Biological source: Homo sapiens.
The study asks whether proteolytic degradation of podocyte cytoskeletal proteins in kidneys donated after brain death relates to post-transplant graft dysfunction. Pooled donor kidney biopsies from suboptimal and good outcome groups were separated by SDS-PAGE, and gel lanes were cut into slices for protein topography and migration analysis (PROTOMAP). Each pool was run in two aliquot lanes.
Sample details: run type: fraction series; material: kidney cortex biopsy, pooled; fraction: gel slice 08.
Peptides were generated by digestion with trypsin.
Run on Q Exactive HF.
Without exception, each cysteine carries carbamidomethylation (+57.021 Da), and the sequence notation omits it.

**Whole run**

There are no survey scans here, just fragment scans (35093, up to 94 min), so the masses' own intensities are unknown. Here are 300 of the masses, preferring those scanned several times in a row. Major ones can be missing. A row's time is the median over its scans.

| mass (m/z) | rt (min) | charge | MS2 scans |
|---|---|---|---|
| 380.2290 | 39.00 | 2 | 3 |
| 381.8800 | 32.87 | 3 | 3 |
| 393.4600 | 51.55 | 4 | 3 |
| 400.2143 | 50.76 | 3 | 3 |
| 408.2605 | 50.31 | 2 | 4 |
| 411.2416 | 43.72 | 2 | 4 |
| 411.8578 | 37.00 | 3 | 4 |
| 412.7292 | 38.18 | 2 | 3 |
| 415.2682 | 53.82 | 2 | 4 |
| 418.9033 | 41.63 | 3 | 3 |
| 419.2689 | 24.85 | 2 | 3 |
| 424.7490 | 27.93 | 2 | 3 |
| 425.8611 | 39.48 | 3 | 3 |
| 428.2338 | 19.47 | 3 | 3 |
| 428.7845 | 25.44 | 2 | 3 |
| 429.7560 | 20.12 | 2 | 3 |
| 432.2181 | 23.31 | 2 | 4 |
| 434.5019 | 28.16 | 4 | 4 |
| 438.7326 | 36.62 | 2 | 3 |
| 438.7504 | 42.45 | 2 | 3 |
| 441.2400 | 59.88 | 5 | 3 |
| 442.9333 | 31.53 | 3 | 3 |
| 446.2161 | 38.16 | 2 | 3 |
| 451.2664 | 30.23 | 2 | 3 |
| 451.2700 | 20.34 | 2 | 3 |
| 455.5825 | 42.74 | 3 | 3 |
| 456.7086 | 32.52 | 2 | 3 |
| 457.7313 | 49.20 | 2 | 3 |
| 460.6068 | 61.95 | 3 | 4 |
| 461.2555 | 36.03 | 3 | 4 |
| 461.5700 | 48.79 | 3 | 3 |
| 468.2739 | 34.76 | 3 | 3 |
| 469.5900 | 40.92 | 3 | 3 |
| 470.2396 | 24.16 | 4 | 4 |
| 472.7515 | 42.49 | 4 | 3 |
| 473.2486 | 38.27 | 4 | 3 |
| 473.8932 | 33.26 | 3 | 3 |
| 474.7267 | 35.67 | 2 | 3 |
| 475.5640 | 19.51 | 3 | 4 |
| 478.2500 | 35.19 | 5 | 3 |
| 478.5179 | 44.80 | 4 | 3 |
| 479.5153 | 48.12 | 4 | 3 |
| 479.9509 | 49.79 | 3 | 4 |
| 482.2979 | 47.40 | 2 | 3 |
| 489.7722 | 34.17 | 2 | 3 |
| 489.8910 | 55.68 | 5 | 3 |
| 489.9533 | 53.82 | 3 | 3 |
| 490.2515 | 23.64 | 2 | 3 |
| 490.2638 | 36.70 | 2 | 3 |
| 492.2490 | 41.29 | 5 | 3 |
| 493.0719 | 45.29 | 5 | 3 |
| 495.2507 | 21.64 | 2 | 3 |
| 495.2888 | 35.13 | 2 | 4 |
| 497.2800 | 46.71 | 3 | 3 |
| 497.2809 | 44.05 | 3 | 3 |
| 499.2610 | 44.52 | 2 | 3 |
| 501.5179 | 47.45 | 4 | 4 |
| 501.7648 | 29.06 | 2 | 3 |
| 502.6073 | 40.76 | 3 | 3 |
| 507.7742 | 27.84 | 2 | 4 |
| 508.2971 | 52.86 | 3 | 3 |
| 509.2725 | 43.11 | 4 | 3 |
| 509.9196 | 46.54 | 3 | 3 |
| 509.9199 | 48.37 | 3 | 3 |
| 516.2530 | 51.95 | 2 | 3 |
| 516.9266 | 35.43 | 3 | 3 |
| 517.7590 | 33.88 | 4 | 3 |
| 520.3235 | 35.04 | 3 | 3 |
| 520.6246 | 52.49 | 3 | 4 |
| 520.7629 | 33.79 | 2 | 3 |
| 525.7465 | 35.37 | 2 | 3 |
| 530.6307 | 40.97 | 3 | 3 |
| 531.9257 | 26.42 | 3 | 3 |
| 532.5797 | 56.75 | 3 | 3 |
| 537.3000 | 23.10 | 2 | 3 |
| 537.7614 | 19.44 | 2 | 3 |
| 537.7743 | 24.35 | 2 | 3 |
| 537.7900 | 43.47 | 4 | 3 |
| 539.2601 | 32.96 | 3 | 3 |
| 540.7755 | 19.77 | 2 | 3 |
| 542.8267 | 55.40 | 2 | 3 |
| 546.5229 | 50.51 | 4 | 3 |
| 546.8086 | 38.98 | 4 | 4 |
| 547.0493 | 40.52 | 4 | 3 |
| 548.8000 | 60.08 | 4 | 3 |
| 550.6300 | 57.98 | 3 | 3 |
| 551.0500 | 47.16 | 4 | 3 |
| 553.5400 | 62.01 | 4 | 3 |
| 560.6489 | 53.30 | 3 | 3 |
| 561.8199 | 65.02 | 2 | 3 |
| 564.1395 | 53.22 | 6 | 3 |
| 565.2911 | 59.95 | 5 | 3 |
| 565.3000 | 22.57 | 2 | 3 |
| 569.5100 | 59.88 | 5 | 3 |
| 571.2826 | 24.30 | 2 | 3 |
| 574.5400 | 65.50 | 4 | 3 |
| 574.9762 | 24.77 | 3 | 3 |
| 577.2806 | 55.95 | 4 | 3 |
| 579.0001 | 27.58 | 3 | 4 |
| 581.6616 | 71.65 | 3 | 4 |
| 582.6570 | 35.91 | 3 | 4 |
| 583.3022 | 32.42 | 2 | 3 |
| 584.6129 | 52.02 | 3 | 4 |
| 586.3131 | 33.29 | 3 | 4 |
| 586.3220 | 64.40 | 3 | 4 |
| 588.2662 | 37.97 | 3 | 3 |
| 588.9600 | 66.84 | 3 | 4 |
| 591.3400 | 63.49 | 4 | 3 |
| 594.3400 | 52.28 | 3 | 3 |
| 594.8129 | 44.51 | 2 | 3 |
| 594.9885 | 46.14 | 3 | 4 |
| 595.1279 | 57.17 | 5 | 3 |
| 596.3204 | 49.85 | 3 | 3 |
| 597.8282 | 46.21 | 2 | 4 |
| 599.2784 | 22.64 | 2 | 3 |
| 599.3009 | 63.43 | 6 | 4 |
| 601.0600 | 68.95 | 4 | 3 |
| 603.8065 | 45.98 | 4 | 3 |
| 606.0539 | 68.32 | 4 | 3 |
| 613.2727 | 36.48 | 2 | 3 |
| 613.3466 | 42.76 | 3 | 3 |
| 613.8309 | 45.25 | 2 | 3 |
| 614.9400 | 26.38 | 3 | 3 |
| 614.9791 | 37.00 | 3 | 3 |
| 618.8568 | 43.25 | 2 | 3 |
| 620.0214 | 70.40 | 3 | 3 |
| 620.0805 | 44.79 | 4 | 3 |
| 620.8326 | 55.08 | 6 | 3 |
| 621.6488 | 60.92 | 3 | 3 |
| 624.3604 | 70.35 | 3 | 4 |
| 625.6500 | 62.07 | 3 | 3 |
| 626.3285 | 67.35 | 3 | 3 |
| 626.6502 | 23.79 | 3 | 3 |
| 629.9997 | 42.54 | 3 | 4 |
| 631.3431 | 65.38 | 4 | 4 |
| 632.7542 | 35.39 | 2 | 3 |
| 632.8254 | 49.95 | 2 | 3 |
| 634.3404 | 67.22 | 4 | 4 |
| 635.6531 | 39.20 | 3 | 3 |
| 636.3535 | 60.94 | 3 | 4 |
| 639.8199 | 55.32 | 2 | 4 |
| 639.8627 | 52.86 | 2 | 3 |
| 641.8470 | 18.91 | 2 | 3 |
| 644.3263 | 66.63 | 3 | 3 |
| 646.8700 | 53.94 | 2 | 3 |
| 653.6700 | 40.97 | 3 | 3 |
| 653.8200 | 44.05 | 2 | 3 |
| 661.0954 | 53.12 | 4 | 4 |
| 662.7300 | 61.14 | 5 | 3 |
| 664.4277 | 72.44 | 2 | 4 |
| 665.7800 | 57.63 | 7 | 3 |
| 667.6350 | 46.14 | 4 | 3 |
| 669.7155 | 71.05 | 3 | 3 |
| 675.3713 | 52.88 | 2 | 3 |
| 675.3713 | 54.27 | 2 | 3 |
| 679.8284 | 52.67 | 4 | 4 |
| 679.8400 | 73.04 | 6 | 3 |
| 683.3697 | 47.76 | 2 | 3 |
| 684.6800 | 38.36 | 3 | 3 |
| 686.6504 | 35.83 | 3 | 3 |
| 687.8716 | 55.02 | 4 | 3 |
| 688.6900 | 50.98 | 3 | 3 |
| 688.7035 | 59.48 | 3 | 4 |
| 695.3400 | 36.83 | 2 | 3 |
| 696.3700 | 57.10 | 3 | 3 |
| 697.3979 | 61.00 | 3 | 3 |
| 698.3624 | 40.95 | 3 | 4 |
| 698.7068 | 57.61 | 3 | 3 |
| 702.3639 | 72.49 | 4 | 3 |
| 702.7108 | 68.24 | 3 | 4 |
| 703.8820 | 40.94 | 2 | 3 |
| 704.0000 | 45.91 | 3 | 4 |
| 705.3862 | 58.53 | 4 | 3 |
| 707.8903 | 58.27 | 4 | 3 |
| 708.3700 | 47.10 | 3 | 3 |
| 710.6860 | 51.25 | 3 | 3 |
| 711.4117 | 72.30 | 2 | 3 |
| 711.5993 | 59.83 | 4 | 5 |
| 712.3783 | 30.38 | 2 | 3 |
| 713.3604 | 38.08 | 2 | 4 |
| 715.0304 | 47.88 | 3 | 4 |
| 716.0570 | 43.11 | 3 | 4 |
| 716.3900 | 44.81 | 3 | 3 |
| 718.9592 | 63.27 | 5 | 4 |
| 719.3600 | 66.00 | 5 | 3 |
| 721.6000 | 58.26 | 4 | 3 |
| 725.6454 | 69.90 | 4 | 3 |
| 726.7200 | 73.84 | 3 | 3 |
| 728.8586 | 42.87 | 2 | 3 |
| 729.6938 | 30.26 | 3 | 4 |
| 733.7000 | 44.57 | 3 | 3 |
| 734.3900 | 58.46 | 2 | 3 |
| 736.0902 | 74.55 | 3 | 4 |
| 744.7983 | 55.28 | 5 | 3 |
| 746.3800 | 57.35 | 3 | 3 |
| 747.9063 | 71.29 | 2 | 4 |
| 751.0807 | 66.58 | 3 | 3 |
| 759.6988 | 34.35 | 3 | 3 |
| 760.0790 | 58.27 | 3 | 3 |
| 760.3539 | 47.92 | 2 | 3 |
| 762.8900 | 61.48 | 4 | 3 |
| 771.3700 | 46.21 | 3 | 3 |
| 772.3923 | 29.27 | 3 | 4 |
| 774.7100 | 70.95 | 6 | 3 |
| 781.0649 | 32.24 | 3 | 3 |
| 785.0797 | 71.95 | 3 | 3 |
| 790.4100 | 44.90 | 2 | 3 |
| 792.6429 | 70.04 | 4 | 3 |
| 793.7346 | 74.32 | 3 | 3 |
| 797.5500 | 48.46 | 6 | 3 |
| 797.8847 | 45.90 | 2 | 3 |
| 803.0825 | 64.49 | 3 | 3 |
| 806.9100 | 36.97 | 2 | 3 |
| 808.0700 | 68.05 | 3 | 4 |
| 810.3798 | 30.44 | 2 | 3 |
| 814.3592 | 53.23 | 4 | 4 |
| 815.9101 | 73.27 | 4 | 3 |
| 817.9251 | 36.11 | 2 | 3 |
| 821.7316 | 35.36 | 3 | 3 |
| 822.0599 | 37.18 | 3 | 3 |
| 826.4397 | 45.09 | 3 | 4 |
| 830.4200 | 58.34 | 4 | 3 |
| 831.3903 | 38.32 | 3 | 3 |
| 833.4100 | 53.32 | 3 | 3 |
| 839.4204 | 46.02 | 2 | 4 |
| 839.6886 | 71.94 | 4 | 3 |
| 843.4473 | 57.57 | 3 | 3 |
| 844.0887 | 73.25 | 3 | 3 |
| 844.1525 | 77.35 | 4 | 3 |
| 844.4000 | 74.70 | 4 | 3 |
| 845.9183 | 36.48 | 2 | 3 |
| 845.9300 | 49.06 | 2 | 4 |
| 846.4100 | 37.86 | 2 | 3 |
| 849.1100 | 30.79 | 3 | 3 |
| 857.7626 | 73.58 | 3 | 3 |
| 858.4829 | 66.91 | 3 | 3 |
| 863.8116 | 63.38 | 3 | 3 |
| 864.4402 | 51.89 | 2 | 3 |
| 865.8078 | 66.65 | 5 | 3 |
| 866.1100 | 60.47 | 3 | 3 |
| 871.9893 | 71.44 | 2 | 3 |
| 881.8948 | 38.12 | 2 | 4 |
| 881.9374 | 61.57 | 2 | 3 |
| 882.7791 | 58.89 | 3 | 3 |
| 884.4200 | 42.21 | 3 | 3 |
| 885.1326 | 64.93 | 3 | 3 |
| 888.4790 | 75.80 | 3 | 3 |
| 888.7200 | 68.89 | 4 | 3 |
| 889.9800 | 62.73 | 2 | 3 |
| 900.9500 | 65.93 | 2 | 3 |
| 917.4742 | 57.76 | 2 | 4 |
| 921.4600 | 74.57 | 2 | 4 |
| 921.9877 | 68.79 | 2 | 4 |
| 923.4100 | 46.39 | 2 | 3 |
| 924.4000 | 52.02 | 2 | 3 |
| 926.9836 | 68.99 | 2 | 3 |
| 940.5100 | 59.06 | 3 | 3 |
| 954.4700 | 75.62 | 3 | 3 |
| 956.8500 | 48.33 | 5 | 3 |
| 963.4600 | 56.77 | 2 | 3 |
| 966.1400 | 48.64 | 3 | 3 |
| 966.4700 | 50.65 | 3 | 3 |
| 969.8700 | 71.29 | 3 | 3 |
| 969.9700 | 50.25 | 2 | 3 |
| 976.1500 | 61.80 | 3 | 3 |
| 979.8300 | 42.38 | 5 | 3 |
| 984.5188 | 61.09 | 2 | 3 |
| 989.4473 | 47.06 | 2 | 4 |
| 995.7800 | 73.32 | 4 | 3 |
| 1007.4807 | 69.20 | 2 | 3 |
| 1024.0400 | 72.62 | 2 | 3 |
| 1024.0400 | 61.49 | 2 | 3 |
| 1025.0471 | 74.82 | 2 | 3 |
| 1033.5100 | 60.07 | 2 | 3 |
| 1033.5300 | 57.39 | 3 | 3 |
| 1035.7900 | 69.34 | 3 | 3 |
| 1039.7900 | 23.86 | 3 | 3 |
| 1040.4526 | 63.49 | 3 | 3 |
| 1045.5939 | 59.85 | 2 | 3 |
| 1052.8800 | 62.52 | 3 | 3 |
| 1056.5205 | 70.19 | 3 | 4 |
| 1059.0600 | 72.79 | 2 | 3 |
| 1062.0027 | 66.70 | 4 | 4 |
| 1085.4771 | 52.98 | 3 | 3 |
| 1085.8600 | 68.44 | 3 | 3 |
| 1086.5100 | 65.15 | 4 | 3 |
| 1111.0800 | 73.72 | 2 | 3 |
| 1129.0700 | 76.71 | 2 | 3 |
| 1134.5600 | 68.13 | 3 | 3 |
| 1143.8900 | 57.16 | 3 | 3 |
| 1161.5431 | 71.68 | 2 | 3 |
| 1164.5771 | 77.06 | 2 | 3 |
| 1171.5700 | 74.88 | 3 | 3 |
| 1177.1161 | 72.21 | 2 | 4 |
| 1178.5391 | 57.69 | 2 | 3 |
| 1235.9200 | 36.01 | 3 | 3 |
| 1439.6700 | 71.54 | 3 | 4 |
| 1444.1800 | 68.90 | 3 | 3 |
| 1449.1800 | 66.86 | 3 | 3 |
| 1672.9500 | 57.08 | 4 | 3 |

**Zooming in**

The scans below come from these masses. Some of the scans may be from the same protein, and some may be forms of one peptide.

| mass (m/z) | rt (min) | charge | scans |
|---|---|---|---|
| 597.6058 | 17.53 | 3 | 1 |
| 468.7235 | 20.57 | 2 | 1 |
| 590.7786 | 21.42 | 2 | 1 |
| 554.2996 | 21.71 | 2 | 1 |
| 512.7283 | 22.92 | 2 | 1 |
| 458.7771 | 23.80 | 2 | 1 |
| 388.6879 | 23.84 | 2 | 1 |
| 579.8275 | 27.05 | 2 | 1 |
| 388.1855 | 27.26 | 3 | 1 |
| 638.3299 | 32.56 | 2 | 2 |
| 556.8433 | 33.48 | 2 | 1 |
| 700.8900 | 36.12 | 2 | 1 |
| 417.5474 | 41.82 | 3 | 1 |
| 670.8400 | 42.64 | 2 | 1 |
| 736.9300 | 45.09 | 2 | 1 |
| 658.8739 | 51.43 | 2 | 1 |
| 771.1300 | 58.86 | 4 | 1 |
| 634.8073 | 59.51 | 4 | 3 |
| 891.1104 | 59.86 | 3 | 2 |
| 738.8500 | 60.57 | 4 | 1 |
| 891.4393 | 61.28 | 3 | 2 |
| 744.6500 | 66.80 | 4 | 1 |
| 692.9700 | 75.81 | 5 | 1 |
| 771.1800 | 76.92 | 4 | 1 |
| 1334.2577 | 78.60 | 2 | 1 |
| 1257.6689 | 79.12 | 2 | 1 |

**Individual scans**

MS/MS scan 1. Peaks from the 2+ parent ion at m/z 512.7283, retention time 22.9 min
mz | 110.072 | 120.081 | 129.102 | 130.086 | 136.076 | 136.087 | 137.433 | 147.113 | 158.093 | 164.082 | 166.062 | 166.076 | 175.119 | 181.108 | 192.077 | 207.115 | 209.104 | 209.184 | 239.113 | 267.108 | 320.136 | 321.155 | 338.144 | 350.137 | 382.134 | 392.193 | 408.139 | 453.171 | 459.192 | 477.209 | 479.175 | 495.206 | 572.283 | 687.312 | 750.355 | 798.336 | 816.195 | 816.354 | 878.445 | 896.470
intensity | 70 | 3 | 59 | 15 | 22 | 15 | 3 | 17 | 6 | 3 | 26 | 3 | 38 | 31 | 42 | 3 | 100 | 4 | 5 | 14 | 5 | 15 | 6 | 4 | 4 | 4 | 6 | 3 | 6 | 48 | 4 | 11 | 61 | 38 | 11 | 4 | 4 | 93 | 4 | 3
Peak labels: b2 209.104; y6 816.354; H immonium 110.072; y4 572.283; y7++ 477.209; y1 175.119; y5 687.312; a2 181.108; Y immonium 136.076; y2-NH3 321.155; int(HE) 267.108; y1-NH3 158.093; b3 338.144; int(EDY) 408.139; b3-H2O 320.136; int(HE-CO) 239.113; y6-H2O 798.336; y3-NH3 392.193; int(HED) 382.134; int(DYA) 350.137; int(EDYA) 479.175; b4 453.171
Match: AHEDYAYR, 99%

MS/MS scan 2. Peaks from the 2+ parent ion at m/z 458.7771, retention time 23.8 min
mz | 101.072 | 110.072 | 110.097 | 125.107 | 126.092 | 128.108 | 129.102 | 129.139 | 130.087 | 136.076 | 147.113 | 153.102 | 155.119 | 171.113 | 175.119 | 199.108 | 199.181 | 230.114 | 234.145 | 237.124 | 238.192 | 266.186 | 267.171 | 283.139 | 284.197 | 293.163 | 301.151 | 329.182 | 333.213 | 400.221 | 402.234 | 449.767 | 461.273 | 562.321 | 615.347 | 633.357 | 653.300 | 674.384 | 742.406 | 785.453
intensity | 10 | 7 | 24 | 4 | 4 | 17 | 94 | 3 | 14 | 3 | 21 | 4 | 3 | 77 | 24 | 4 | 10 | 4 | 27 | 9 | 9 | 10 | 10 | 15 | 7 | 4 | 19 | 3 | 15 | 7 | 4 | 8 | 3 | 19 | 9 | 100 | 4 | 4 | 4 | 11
Peak labels: y1-H2O 129.102; y2 234.145; y1 147.113; y5 562.321; y3 333.213; y1-NH3 130.087; Q immonium 101.072; precursor-H2O++ 449.767; y4 461.273
Match: AAVLTQVSK, 98%

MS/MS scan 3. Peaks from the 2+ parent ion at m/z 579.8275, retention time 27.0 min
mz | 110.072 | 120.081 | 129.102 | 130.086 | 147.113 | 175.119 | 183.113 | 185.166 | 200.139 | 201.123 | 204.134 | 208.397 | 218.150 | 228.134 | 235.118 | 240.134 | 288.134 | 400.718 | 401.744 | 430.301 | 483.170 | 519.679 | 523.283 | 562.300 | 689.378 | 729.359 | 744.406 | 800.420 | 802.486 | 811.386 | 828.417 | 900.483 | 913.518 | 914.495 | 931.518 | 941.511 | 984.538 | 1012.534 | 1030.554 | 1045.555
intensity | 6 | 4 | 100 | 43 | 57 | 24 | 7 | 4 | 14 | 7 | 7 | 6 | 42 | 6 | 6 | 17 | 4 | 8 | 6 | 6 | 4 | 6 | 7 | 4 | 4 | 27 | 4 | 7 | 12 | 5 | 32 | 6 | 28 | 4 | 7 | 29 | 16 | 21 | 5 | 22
Peak labels: y1-H2O 129.102; y1 147.113; y1-NH3 130.086; y2 218.150; b7 828.417; b8 941.511; y8-H2O 913.518; b6 729.359; y9 1045.555; b9 1012.534; a2 200.139; y7 802.486; y2-NH3 201.123; y8 931.518; y9++ 523.283; y7++ 401.744; y4 430.301; b2 228.134; b7-NH3 811.386; y8-NH3 914.495
Match: INETRDVLAK, 99%

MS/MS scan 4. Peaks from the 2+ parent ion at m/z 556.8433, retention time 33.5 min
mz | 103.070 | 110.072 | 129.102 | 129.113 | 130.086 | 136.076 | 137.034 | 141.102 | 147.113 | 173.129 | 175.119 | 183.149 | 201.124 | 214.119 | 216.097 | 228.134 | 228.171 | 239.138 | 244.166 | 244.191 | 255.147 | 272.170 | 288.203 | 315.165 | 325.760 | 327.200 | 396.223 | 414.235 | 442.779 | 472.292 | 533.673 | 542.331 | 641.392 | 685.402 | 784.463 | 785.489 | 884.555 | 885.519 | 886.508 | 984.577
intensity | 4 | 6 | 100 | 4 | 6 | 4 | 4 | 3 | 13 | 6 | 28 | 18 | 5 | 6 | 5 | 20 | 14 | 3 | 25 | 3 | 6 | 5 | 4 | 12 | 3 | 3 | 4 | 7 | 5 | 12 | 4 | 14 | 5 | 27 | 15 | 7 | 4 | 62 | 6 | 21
Peak labels: y8 885.519; y1 175.119; y6 685.402; y9 984.577; y7 784.463; b5 542.331; b2 228.171; int(TVN) 315.165; y4 472.292; int(VTVN) 414.235; y2-NH3 255.147; int(VT-CO) 173.129; int(VN) 214.119; int(VT) 201.124; y2 272.170; b6 641.392; R immonium 129.113; int(NVL) 327.200
Match: KVTVNVLSPR, 99%

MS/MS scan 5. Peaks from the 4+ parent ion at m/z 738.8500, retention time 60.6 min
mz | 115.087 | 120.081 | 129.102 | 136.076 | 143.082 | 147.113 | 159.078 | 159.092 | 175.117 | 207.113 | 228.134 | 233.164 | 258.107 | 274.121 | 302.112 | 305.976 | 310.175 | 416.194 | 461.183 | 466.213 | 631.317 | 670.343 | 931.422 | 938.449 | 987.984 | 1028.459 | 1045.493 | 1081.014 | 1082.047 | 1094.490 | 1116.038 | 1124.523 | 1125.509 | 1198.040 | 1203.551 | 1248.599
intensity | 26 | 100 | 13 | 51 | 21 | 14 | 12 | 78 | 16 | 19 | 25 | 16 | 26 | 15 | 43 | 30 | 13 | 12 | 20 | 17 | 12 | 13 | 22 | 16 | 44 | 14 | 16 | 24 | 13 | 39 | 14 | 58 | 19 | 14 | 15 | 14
Peak labels: F immonium 120.081; W immonium 159.092; y20++ 1124.523; Y immonium 136.076; y17++ 987.984; int(DW) 302.112; y8 1094.490; b3 258.107; a2 115.087; int(LN) 228.134; y19++ 1081.014; y7 931.422; b2 143.082; y7++ 466.213; y1 175.117; y18++ 1045.493; y16++ 938.449; b22-H2O++ 1198.040; y5 670.343
Match: AADWLFSADVSRPPGSTVYTCMLNHR selected as M+1, 90%

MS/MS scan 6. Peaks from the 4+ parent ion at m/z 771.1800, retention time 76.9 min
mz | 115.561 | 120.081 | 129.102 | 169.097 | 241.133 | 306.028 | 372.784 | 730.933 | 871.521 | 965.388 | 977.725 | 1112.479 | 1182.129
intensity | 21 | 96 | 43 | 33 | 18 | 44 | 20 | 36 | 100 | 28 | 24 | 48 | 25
Peak labels: y16++ 871.521; F immonium 120.081; b9 1112.479; y1-H2O 129.102; y13++ 730.933; b2-NH3 169.097
Match: KGSQECFQFILPALPHAIDLLRDAIVK selected as M+2, 60%

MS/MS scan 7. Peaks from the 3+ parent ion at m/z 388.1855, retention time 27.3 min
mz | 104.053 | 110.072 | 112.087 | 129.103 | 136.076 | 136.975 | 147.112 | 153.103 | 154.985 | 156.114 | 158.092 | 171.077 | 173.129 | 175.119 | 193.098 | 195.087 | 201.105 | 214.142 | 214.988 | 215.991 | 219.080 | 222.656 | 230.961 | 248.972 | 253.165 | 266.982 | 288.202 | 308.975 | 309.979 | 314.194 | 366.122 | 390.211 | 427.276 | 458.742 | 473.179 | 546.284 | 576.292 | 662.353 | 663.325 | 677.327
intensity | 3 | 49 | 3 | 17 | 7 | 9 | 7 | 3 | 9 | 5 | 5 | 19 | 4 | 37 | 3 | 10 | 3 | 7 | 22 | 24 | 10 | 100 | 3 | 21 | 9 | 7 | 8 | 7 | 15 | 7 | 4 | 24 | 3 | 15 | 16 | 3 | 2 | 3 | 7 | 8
Peak labels: y3++ 222.656; H immonium 110.072; y1 175.119; y6++ 390.211; int(HGYD) 473.179; y7++ 458.742; a2 219.080; int(HG) 195.087; y2-NH3 314.194; Y immonium 136.076; y3-NH3++ 214.142; y1-NH3 158.092; b3-H2O 366.122; M immonium 104.053; R-NH3 immonium 112.087; y3-NH3 427.276
Match: DMHGYDIRR, 98%

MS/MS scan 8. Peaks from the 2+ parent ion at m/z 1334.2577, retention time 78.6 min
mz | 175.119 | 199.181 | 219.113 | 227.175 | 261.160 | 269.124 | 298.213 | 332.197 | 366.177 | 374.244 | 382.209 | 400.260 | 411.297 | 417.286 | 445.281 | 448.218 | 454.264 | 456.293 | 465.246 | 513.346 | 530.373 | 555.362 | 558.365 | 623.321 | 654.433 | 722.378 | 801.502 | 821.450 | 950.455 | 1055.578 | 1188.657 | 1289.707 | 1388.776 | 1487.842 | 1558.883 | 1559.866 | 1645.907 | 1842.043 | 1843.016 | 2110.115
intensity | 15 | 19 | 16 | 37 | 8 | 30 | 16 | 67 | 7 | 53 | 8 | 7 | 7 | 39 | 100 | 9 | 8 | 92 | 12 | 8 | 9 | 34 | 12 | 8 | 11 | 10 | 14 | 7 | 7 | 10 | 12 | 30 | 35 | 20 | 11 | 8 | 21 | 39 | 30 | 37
Peak labels: b4 445.281; y4 456.293; int(IFA) 332.197; b3 374.244; a4 417.286; y17 1842.043; b2 227.175; y12 1388.776; y5 555.362; y11 1289.707; int(PGN) 269.124; y15 1645.907; y13 1487.842; a2 199.181; int(FA) 219.113; y1 175.119; y7 801.502; y10 1188.657; b5 558.365; int(PGNPV) 465.246; y14 1558.883; y6 654.433; y20++ 1055.578; a5 530.373; int(LPGN) 382.209; int(PVSAV) 454.264; int(IF) 261.160; int(PGNP) 366.177
Match: IIFALPGNPVSAVVTCNLFVVPALR, 99%

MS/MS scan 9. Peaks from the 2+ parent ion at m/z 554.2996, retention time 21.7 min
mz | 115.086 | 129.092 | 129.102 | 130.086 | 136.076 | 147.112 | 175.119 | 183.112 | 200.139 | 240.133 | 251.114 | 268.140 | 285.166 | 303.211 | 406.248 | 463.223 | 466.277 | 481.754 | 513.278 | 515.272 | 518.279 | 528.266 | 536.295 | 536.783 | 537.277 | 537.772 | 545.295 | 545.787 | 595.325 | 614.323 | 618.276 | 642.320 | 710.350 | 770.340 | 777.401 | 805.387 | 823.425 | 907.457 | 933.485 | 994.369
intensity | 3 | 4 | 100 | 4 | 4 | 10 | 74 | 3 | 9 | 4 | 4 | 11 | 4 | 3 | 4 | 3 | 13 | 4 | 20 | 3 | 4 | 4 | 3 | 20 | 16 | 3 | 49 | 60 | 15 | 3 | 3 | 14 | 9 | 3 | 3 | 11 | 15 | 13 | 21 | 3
Peak labels: y1 175.119; precursor-NH3++ 545.787; precursor-H2O++ 545.295; b7 933.485; b4 513.278; y4 595.325; y6 823.425; b5 642.320; y3 466.277; b6 805.387; b2-NH3 268.140; y5 710.350; b2 285.166; y7-NH3++ 481.754; Y immonium 136.076; a5 614.323; y2 303.211
Match: QRLDEYKR, 99%

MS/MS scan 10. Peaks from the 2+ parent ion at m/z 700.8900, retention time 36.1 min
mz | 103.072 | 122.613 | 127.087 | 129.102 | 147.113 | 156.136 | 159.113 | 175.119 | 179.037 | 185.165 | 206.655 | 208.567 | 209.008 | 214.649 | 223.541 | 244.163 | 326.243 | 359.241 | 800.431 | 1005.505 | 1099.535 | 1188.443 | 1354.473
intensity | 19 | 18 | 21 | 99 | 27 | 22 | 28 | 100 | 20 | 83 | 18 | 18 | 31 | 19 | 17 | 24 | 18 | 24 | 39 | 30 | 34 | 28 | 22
Peak labels: none
Match: not identified

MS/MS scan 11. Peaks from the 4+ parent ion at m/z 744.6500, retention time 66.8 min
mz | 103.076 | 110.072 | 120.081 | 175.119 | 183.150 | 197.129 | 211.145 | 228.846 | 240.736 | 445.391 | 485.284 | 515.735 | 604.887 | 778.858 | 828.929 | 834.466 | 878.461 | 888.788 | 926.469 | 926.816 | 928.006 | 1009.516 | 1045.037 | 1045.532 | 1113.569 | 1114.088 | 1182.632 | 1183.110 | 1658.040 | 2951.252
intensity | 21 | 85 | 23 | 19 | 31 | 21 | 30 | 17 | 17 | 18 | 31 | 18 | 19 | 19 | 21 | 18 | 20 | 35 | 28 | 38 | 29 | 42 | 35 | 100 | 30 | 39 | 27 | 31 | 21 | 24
Peak labels: y18++ isotope 1045.532; H immonium 110.072; y17++ 1009.516; b20-NH3++ 1114.088; y23+++ 888.788; y18++ 1045.037; y4 485.284; int(PL-CO) 183.150; int(PL) 211.145; y19++ 1113.569; y16++ 928.006; y24+++ 926.469; b2 197.129; y14++ 828.929; y15++ 878.461; y1 175.119
Match: VPLVAMHHAYVVTERIEGIQNMPNVR selected as M+2, 90%

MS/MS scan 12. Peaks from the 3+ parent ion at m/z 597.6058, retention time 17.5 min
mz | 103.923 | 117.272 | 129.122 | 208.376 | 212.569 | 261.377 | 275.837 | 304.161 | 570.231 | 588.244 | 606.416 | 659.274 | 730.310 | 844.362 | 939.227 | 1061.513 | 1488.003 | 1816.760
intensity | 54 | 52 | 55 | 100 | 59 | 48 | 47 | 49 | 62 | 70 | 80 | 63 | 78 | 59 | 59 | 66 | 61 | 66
Peak labels: b7 730.310; b5 588.244; y9 1061.513; b6 659.274; b5-H2O 570.231; b8 844.362; y2 304.161
Match: RDDNSAANNSANEKER, 90%

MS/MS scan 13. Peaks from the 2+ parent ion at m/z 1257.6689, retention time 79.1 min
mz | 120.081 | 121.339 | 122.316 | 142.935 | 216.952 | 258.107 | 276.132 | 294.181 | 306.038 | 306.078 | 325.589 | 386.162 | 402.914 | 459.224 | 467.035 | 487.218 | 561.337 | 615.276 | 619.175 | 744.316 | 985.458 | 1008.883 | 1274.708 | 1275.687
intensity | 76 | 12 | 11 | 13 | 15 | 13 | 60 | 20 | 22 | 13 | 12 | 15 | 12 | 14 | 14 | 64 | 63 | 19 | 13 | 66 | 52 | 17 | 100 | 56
Peak labels: y11 1274.708; F immonium 120.081; b6 744.316; b4 487.218; y5 561.337; int(FQ) 276.132; b8 985.458; y2 294.181; b5 615.276; int(QEQ) 386.162; a4 459.224; int(QE) 258.107
Match: (pyro)-QDIFQEQLAAIPEFLNIGPLFK, 90%

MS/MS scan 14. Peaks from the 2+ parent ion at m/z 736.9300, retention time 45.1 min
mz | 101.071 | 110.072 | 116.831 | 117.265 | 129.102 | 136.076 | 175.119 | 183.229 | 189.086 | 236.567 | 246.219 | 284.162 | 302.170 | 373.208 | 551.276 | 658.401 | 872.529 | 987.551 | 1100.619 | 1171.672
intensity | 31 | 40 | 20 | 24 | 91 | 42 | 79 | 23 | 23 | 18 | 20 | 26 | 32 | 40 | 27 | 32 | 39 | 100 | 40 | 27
Peak labels: y8 987.551; y1 175.119; b4 373.208; y7 872.529; b3 302.170; y5 658.401; Q immonium 101.071; y10 1171.672; b3-H2O 284.162; b2 189.086
Match: TSIAIDTIINQKR, 90%

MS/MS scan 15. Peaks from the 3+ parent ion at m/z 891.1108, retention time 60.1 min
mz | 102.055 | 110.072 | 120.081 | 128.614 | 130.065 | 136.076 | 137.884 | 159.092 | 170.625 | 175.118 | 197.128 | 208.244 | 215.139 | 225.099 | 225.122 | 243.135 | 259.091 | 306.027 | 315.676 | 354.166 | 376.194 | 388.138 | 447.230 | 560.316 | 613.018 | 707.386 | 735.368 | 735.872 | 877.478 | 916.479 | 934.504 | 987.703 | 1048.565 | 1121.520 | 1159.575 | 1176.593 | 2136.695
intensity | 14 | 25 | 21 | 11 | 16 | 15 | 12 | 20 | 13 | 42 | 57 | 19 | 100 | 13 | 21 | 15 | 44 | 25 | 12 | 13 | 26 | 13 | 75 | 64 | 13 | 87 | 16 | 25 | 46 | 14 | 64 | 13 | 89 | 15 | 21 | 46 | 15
Peak labels: a2 215.139; y10 1048.565; y6 707.386; y4 447.230; y5 560.316; y9 934.504; y11 1176.593; y8 877.478; int(EE) 259.091; y1 175.118; y3 376.194; H immonium 110.072; b2-H2O 225.122; F immonium 120.081; y11-NH3 1159.575; W immonium 159.092; b10-H2O 1121.520; b2 243.135; a1 102.055; b3-H2O 354.166; int(EEE) 388.138
Match: ELEEETGLHTGWIQNGGLFIASNR, 90%

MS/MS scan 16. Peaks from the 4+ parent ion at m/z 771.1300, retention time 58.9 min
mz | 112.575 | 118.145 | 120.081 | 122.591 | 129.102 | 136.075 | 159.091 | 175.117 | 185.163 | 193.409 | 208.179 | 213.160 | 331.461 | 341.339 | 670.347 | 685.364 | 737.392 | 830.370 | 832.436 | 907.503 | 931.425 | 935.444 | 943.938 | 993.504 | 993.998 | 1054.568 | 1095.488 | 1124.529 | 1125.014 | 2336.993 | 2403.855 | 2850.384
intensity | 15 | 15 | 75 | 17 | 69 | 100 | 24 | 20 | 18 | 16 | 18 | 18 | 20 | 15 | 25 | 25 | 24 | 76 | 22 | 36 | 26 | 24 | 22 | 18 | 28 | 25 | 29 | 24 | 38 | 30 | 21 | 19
Peak labels: Y immonium 136.075; y6 830.370; F immonium 120.081; b19++ isotope 993.998; y7 931.425; y5 670.347; b6 685.364; y20++ 1124.529; W immonium 159.091; b18-NH3++ 935.444; b7 832.436; y1 175.117; b19++ 993.504
Match: KAADWLFSADVSRPPGSTVYTCMLNHR selected as M+2, 90%

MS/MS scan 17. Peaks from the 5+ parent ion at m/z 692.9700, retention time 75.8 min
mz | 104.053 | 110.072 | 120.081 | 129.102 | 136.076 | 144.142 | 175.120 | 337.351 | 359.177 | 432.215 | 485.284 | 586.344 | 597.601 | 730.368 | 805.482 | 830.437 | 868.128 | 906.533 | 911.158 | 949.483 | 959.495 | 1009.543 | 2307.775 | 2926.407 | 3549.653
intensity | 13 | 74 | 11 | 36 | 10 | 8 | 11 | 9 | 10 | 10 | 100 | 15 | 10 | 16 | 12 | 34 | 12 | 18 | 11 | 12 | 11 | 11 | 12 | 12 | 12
Peak labels: y4 485.284; H immonium 110.072; b23+++ 830.437; y6 730.368; b6 586.344; M immonium 104.053; b24+++ 868.128; y1 175.120; y17++ 1009.543; b4 359.177; Y immonium 136.076
Match: MAGVKVPLVAMHHAYVVTERIEGIQNMPNVR selected as M+1, 90%

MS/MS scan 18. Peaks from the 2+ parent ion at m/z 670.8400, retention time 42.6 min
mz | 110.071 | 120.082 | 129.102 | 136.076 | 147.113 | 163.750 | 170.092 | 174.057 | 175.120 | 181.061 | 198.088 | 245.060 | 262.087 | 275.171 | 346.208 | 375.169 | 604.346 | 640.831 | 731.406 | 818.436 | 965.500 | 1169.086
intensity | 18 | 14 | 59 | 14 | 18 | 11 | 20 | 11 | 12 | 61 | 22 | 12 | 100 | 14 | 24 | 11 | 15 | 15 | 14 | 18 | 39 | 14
Peak labels: b2 262.087; y1-H2O 129.102; y10 965.500; y4 346.208; b2-CH4SO 198.088; y1 147.113; y9 818.436; F immonium 120.082; y8 731.406; y3 275.171; b2-NH3 245.060; b3 375.169
Match: NM(ox)LFSGTNIAAGK selected as M+1, 90%

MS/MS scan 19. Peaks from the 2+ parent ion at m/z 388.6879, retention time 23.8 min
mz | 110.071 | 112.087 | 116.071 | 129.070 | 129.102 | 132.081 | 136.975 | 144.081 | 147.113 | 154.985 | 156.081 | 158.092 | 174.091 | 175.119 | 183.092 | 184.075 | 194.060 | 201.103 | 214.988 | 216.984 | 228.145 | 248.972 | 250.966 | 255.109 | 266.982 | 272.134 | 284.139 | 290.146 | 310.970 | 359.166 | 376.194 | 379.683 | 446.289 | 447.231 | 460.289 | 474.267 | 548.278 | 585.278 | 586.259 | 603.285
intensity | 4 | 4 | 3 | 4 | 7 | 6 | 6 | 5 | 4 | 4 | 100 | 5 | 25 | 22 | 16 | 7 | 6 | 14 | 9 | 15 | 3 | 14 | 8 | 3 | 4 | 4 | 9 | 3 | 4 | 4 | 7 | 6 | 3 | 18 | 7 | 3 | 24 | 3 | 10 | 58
Peak labels: y1 175.119; precursor-H2O++ 379.683; y1-NH3 158.092; b2 272.134; R-NH3 immonium 112.087; b3 359.166; y2 290.146; b2-NH3 255.109
Match: RDSAGDR, 75%; or NNATSNR, 5%
Another sequence also explains some of the peaks.

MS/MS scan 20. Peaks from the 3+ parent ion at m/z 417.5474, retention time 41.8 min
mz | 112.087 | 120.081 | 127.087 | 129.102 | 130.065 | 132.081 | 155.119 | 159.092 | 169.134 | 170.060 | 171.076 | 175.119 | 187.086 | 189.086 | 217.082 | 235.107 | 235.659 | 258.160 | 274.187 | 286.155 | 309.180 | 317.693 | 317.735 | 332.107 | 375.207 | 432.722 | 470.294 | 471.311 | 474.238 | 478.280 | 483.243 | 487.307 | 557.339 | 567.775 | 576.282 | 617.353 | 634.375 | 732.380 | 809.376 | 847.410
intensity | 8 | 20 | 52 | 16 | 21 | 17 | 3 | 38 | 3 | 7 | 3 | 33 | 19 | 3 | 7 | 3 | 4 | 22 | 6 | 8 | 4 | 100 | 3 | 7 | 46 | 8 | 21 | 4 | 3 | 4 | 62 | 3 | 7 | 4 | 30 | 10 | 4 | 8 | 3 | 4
Peak labels: y5++ 317.693; y8++ 483.243; y6++ 375.207; W immonium 159.092; y1 175.119; y9++ 576.282; a2 258.160; F immonium 120.081; y5-NH3 617.353; y7++ 432.722; R-NH3 immonium 112.087; b2 286.155; y6-NH3 732.380; int(TD) 217.082; int(TDD) 332.107; y7-NH3 847.410; y9-NH3++ 567.775; y5-NH3++ 309.180; y5 634.375; y4 487.307; y8-H2O++ 474.238; int(TD-CO) 189.086
Match: VWTDDFGVRR, 99%

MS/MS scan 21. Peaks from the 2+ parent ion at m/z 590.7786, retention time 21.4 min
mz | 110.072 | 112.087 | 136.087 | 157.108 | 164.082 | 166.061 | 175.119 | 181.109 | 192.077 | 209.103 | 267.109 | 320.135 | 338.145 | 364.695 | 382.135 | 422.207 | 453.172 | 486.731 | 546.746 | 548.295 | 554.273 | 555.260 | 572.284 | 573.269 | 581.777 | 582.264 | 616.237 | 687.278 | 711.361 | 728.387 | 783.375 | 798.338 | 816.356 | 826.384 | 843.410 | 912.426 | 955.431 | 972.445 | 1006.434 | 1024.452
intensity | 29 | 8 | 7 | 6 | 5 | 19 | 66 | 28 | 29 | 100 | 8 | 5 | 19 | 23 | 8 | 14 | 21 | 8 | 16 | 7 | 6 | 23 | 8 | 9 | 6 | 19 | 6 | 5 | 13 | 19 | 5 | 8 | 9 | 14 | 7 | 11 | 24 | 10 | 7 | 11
Against scan 1, this peptide measures about 156.10 Da heavier. Shared peaks include scan 1's b2, b3, b4 and y1. Shifted by that mass, divided by the ion's charge: scan 1's y4 to 728.387 (y5 here), y5 to 843.410 (y6 here), y6 to 972.445 (y7 here), y7++ to 555.260 (y8++ here).
Peak labels: b2 209.103; y1 175.119; H immonium 110.072; a2 181.109; y7-NH3 955.431; y5++ 364.695; y8++ 555.260; b4 453.172; precursor-NH3++ 582.264; y5 728.387; b3 338.145; y8-NH3++ 546.746; y6++ 422.207; y6-NH3 826.384; y5-NH3 711.361; y7 972.445; y7++ 486.731; R-NH3 immonium 112.087; int(HE) 267.109; int(HED) 382.135; y4-NH3 548.295; y6 843.410; b8 1006.434; y1-H2O 157.108; b5 616.237; precursor-H2O++ 581.777; int(YAYR) 554.273; b3-H2O 320.135; b6 687.278
Match: AHEDYAYRR, 99%

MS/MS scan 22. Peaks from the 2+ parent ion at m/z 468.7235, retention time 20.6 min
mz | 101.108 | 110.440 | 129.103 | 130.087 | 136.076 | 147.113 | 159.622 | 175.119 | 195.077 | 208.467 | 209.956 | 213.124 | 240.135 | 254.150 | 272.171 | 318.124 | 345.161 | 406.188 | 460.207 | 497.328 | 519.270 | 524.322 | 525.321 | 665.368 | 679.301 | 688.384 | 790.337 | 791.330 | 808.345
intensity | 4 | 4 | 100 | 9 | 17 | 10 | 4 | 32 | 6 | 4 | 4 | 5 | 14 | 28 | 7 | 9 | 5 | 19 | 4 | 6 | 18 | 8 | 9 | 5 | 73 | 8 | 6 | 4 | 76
Peak labels: y6 808.345; y5 679.301; y1 175.119; y3 406.188; y4 519.270; b2-H2O 240.135; y2-NH3 318.124; y6-H2O 790.337; int(CLA) 345.161; precursor-NH3++ 460.207; a1 101.108
Match: KECLACR, 99%

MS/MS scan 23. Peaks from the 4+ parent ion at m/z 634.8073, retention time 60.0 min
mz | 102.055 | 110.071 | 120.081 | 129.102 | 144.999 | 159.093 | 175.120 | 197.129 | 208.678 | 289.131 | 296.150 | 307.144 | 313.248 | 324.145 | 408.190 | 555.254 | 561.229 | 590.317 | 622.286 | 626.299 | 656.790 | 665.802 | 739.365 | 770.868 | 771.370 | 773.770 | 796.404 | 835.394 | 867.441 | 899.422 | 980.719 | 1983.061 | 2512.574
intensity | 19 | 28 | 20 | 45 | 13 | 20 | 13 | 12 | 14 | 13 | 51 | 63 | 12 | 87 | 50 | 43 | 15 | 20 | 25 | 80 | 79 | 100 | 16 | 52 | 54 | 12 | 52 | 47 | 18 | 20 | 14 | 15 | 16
Peak labels: b11++ 665.802; b2 324.145; y5 626.299; b11-H2O++ 656.790; y2 307.144; b13++ isotope 771.370; b13++ 770.868; y7 796.404; a2 296.150; y3 408.190; b14++ 835.394; y1-H2O 129.102; y4 555.254; H immonium 110.071; b10++ 622.286; W immonium 159.093; F immonium 120.081; b16++ 899.422; E immonium 102.055; y8 867.441; y2-H2O 289.131
Match: HWHADLRPDDSPLEAGLAFTCK, 99%

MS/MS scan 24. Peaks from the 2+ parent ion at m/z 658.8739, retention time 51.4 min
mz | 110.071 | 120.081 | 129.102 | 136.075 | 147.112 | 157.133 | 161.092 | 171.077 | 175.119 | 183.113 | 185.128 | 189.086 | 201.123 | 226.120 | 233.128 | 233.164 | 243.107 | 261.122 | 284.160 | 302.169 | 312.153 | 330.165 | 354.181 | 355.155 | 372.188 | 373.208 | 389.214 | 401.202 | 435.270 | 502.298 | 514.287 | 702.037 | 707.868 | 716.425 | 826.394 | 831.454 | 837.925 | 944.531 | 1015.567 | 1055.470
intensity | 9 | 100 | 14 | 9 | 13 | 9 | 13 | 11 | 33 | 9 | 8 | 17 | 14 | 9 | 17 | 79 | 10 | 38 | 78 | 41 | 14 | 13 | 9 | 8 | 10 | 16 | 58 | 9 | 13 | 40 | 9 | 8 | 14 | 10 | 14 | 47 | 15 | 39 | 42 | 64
Compared with scan 14, the neutral mass is about 156.11 Da lighter. The peaks in common include scan 14's b2, b3 and b4. Moved by the same mass: that scan's y5 to 502.298 (y4 here), y7 to 716.425 (y6 here), y8 to 831.454 (y7 here), y10 to 1015.567 (y9 here).
Peak labels: b3-H2O 284.160; y3 389.214; y7 831.454; y9 1015.567; b3 302.169; y4 502.298; y8 944.531; b2 189.086; b4 373.208; int(SI) 201.123; y1-H2O 129.102; int(IDT-H2O) 312.153; a2 161.092; int(IDT) 330.165; y1 147.112; b2-H2O 171.077; y3-NH3 372.188; int(NQ) 243.107; y6 716.425; int(IA-CO) 157.133; int(SI-H2O) 183.113; int(AIDT) 401.202; int(IA) 185.128
Match: TSIAIDTIINQK, 99%

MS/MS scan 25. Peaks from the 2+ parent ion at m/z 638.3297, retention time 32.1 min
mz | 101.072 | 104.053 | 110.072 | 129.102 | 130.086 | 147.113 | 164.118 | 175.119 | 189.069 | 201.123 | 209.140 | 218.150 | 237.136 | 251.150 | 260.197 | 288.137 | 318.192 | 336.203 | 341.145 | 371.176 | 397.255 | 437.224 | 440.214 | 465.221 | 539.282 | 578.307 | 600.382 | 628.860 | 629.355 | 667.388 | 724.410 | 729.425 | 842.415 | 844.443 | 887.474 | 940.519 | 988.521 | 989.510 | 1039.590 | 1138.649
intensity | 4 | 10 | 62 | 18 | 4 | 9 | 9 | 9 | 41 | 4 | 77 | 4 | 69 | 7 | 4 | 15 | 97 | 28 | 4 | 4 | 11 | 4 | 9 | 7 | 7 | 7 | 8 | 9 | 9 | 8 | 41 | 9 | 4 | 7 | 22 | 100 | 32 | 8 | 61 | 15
Peak labels: H immonium 110.072; y7 724.410; b2 189.069; y9 988.521; y8 887.474; y1-H2O 129.102; b3 288.137; y3 397.255; M immonium 104.053; y1 147.113; y6 667.388; b4-H2O 371.176; y1-NH3 130.086; Q immonium 101.072; y2 260.197
Match: MGVTYGAQAHLK, 99%
Apparently also in the isolation window: HVVPNEVVVQR [z=2] - y1 175.119; b2 237.136; b3 336.203; y5 600.382; y6 729.425; y8 940.519; y9 1039.590

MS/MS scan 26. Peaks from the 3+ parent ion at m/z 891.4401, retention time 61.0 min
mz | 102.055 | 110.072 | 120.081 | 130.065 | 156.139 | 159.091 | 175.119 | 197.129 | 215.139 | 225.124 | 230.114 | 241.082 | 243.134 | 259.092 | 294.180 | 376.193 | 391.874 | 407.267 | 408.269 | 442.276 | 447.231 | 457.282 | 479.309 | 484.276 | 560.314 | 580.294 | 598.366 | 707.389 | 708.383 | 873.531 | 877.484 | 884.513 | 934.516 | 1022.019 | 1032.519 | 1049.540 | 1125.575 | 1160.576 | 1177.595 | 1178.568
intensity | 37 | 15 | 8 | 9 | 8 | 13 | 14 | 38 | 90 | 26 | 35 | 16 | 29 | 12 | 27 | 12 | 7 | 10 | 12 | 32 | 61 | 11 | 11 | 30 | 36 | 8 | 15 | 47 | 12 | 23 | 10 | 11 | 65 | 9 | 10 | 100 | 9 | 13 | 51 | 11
Relative to scan 15, the neutral mass is about 0.99 Da heavier. The peaks in common include scan 15's b2, y1, y3, y4, y5, y6, y8 and y9. Moved by the same mass: that scan's y10 to 1049.540, y11 to 1177.595.
Peak labels: y10 1049.540; a2 215.139; y9 934.516; y4 447.231; y11 1177.595; y6 707.389; a1 102.055; y5 560.314; b2 243.134; b2-H2O 225.124; int(EE-H2O) 241.082; H immonium 110.072; y1 175.119; W immonium 159.091; y11-NH3 1160.576; int(EE) 259.092; y3 376.193; y8 877.484; y10-NH3 1032.519; y19++ 1022.019; y11-H2O++ 580.294; F immonium 120.081
Match: ELEEETGLHTGWIQN(deam)GGLFIASNR, 90%

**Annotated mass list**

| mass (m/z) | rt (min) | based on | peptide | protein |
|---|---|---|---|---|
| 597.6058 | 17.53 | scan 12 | RDDNSAANNSANEKER | EIF4G2 |
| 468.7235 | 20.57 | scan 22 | KECLACR | SARDH |
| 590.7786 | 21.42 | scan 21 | AHEDYAYRR | SARDH |
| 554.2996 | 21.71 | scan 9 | QRLDEYKR | SARDH |
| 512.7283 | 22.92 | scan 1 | AHEDYAYR | SARDH |
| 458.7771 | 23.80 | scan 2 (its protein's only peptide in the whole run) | AAVLTQVSK | TDRD15 (rests on one peptide) |
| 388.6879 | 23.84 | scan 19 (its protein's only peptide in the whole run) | RDSAGDR (uncertain) | SLC16A8, if the peptide is right (rests on one peptide) |
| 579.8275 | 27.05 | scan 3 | INETRDVLAK | F13A1 |
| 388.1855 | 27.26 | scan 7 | DMHGYDIRR | SARDH |
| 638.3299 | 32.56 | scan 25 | MGVTYGAQAHLK | SARDH |
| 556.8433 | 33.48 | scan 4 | KVTVNVLSPR | ICAM1 |
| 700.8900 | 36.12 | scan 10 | unknown | - |
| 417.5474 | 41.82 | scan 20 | VWTDDFGVRR | SARDH |
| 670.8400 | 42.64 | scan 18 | NM(ox)LFSGTNIAAGK selected as M+1 | ATP2A2 (or a close relative) |
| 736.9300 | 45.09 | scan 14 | TSIAIDTIINQKR | ATP5F1A |
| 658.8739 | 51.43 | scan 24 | TSIAIDTIINQK | ATP5F1A |
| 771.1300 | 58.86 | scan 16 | KAADWLFSADVSRPPGSTVYTCMLNHR selected as M+2 | SARDH |
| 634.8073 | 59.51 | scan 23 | HWHADLRPDDSPLEAGLAFTCK | SARDH |
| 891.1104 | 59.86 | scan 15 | ELEEETGLHTGWIQNGGLFIASNR | SARDH |
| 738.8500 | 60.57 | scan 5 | AADWLFSADVSRPPGSTVYTCMLNHR selected as M+1 | SARDH |
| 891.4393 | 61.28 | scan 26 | ELEEETGLHTGWIQN(deam)GGLFIASNR | SARDH |
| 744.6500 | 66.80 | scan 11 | VPLVAMHHAYVVTERIEGIQNMPNVR selected as M+2 | SARDH |
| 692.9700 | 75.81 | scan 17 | MAGVKVPLVAMHHAYVVTERIEGIQNMPNVR selected as M+1 | SARDH |
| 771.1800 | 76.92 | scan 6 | KGSQECFQFILPALPHAIDLLRDAIVK selected as M+2 (uncertain) | GPHN, if the peptide is right |
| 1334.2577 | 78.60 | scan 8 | IIFALPGNPVSAVVTCNLFVVPALR | GPHN |
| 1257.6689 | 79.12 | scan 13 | (pyro)-QDIFQEQLAAIPEFLNIGPLFK | COPG2 |

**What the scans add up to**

- Scans 1, 5, 7, 9, 11, 15, 16, 17, 20, 21, 22, 23, 25 and 26: 13 peptides of Sarcosine dehydrogenase, mitochondrial (SARDH, Q9UL12). These scans cover residues 136-167, 242-251, 281-311, 436-444, 532-540, 559-565, 588-614, 779-800 and 893-904 of its 918 residues.
- Scans 14 and 24: 2 peptides of ATP synthase F(1) complex subunit alpha, mitochondrial (ATP5F1A, P25705). These scans cover residues 219-231 of its 553 residues.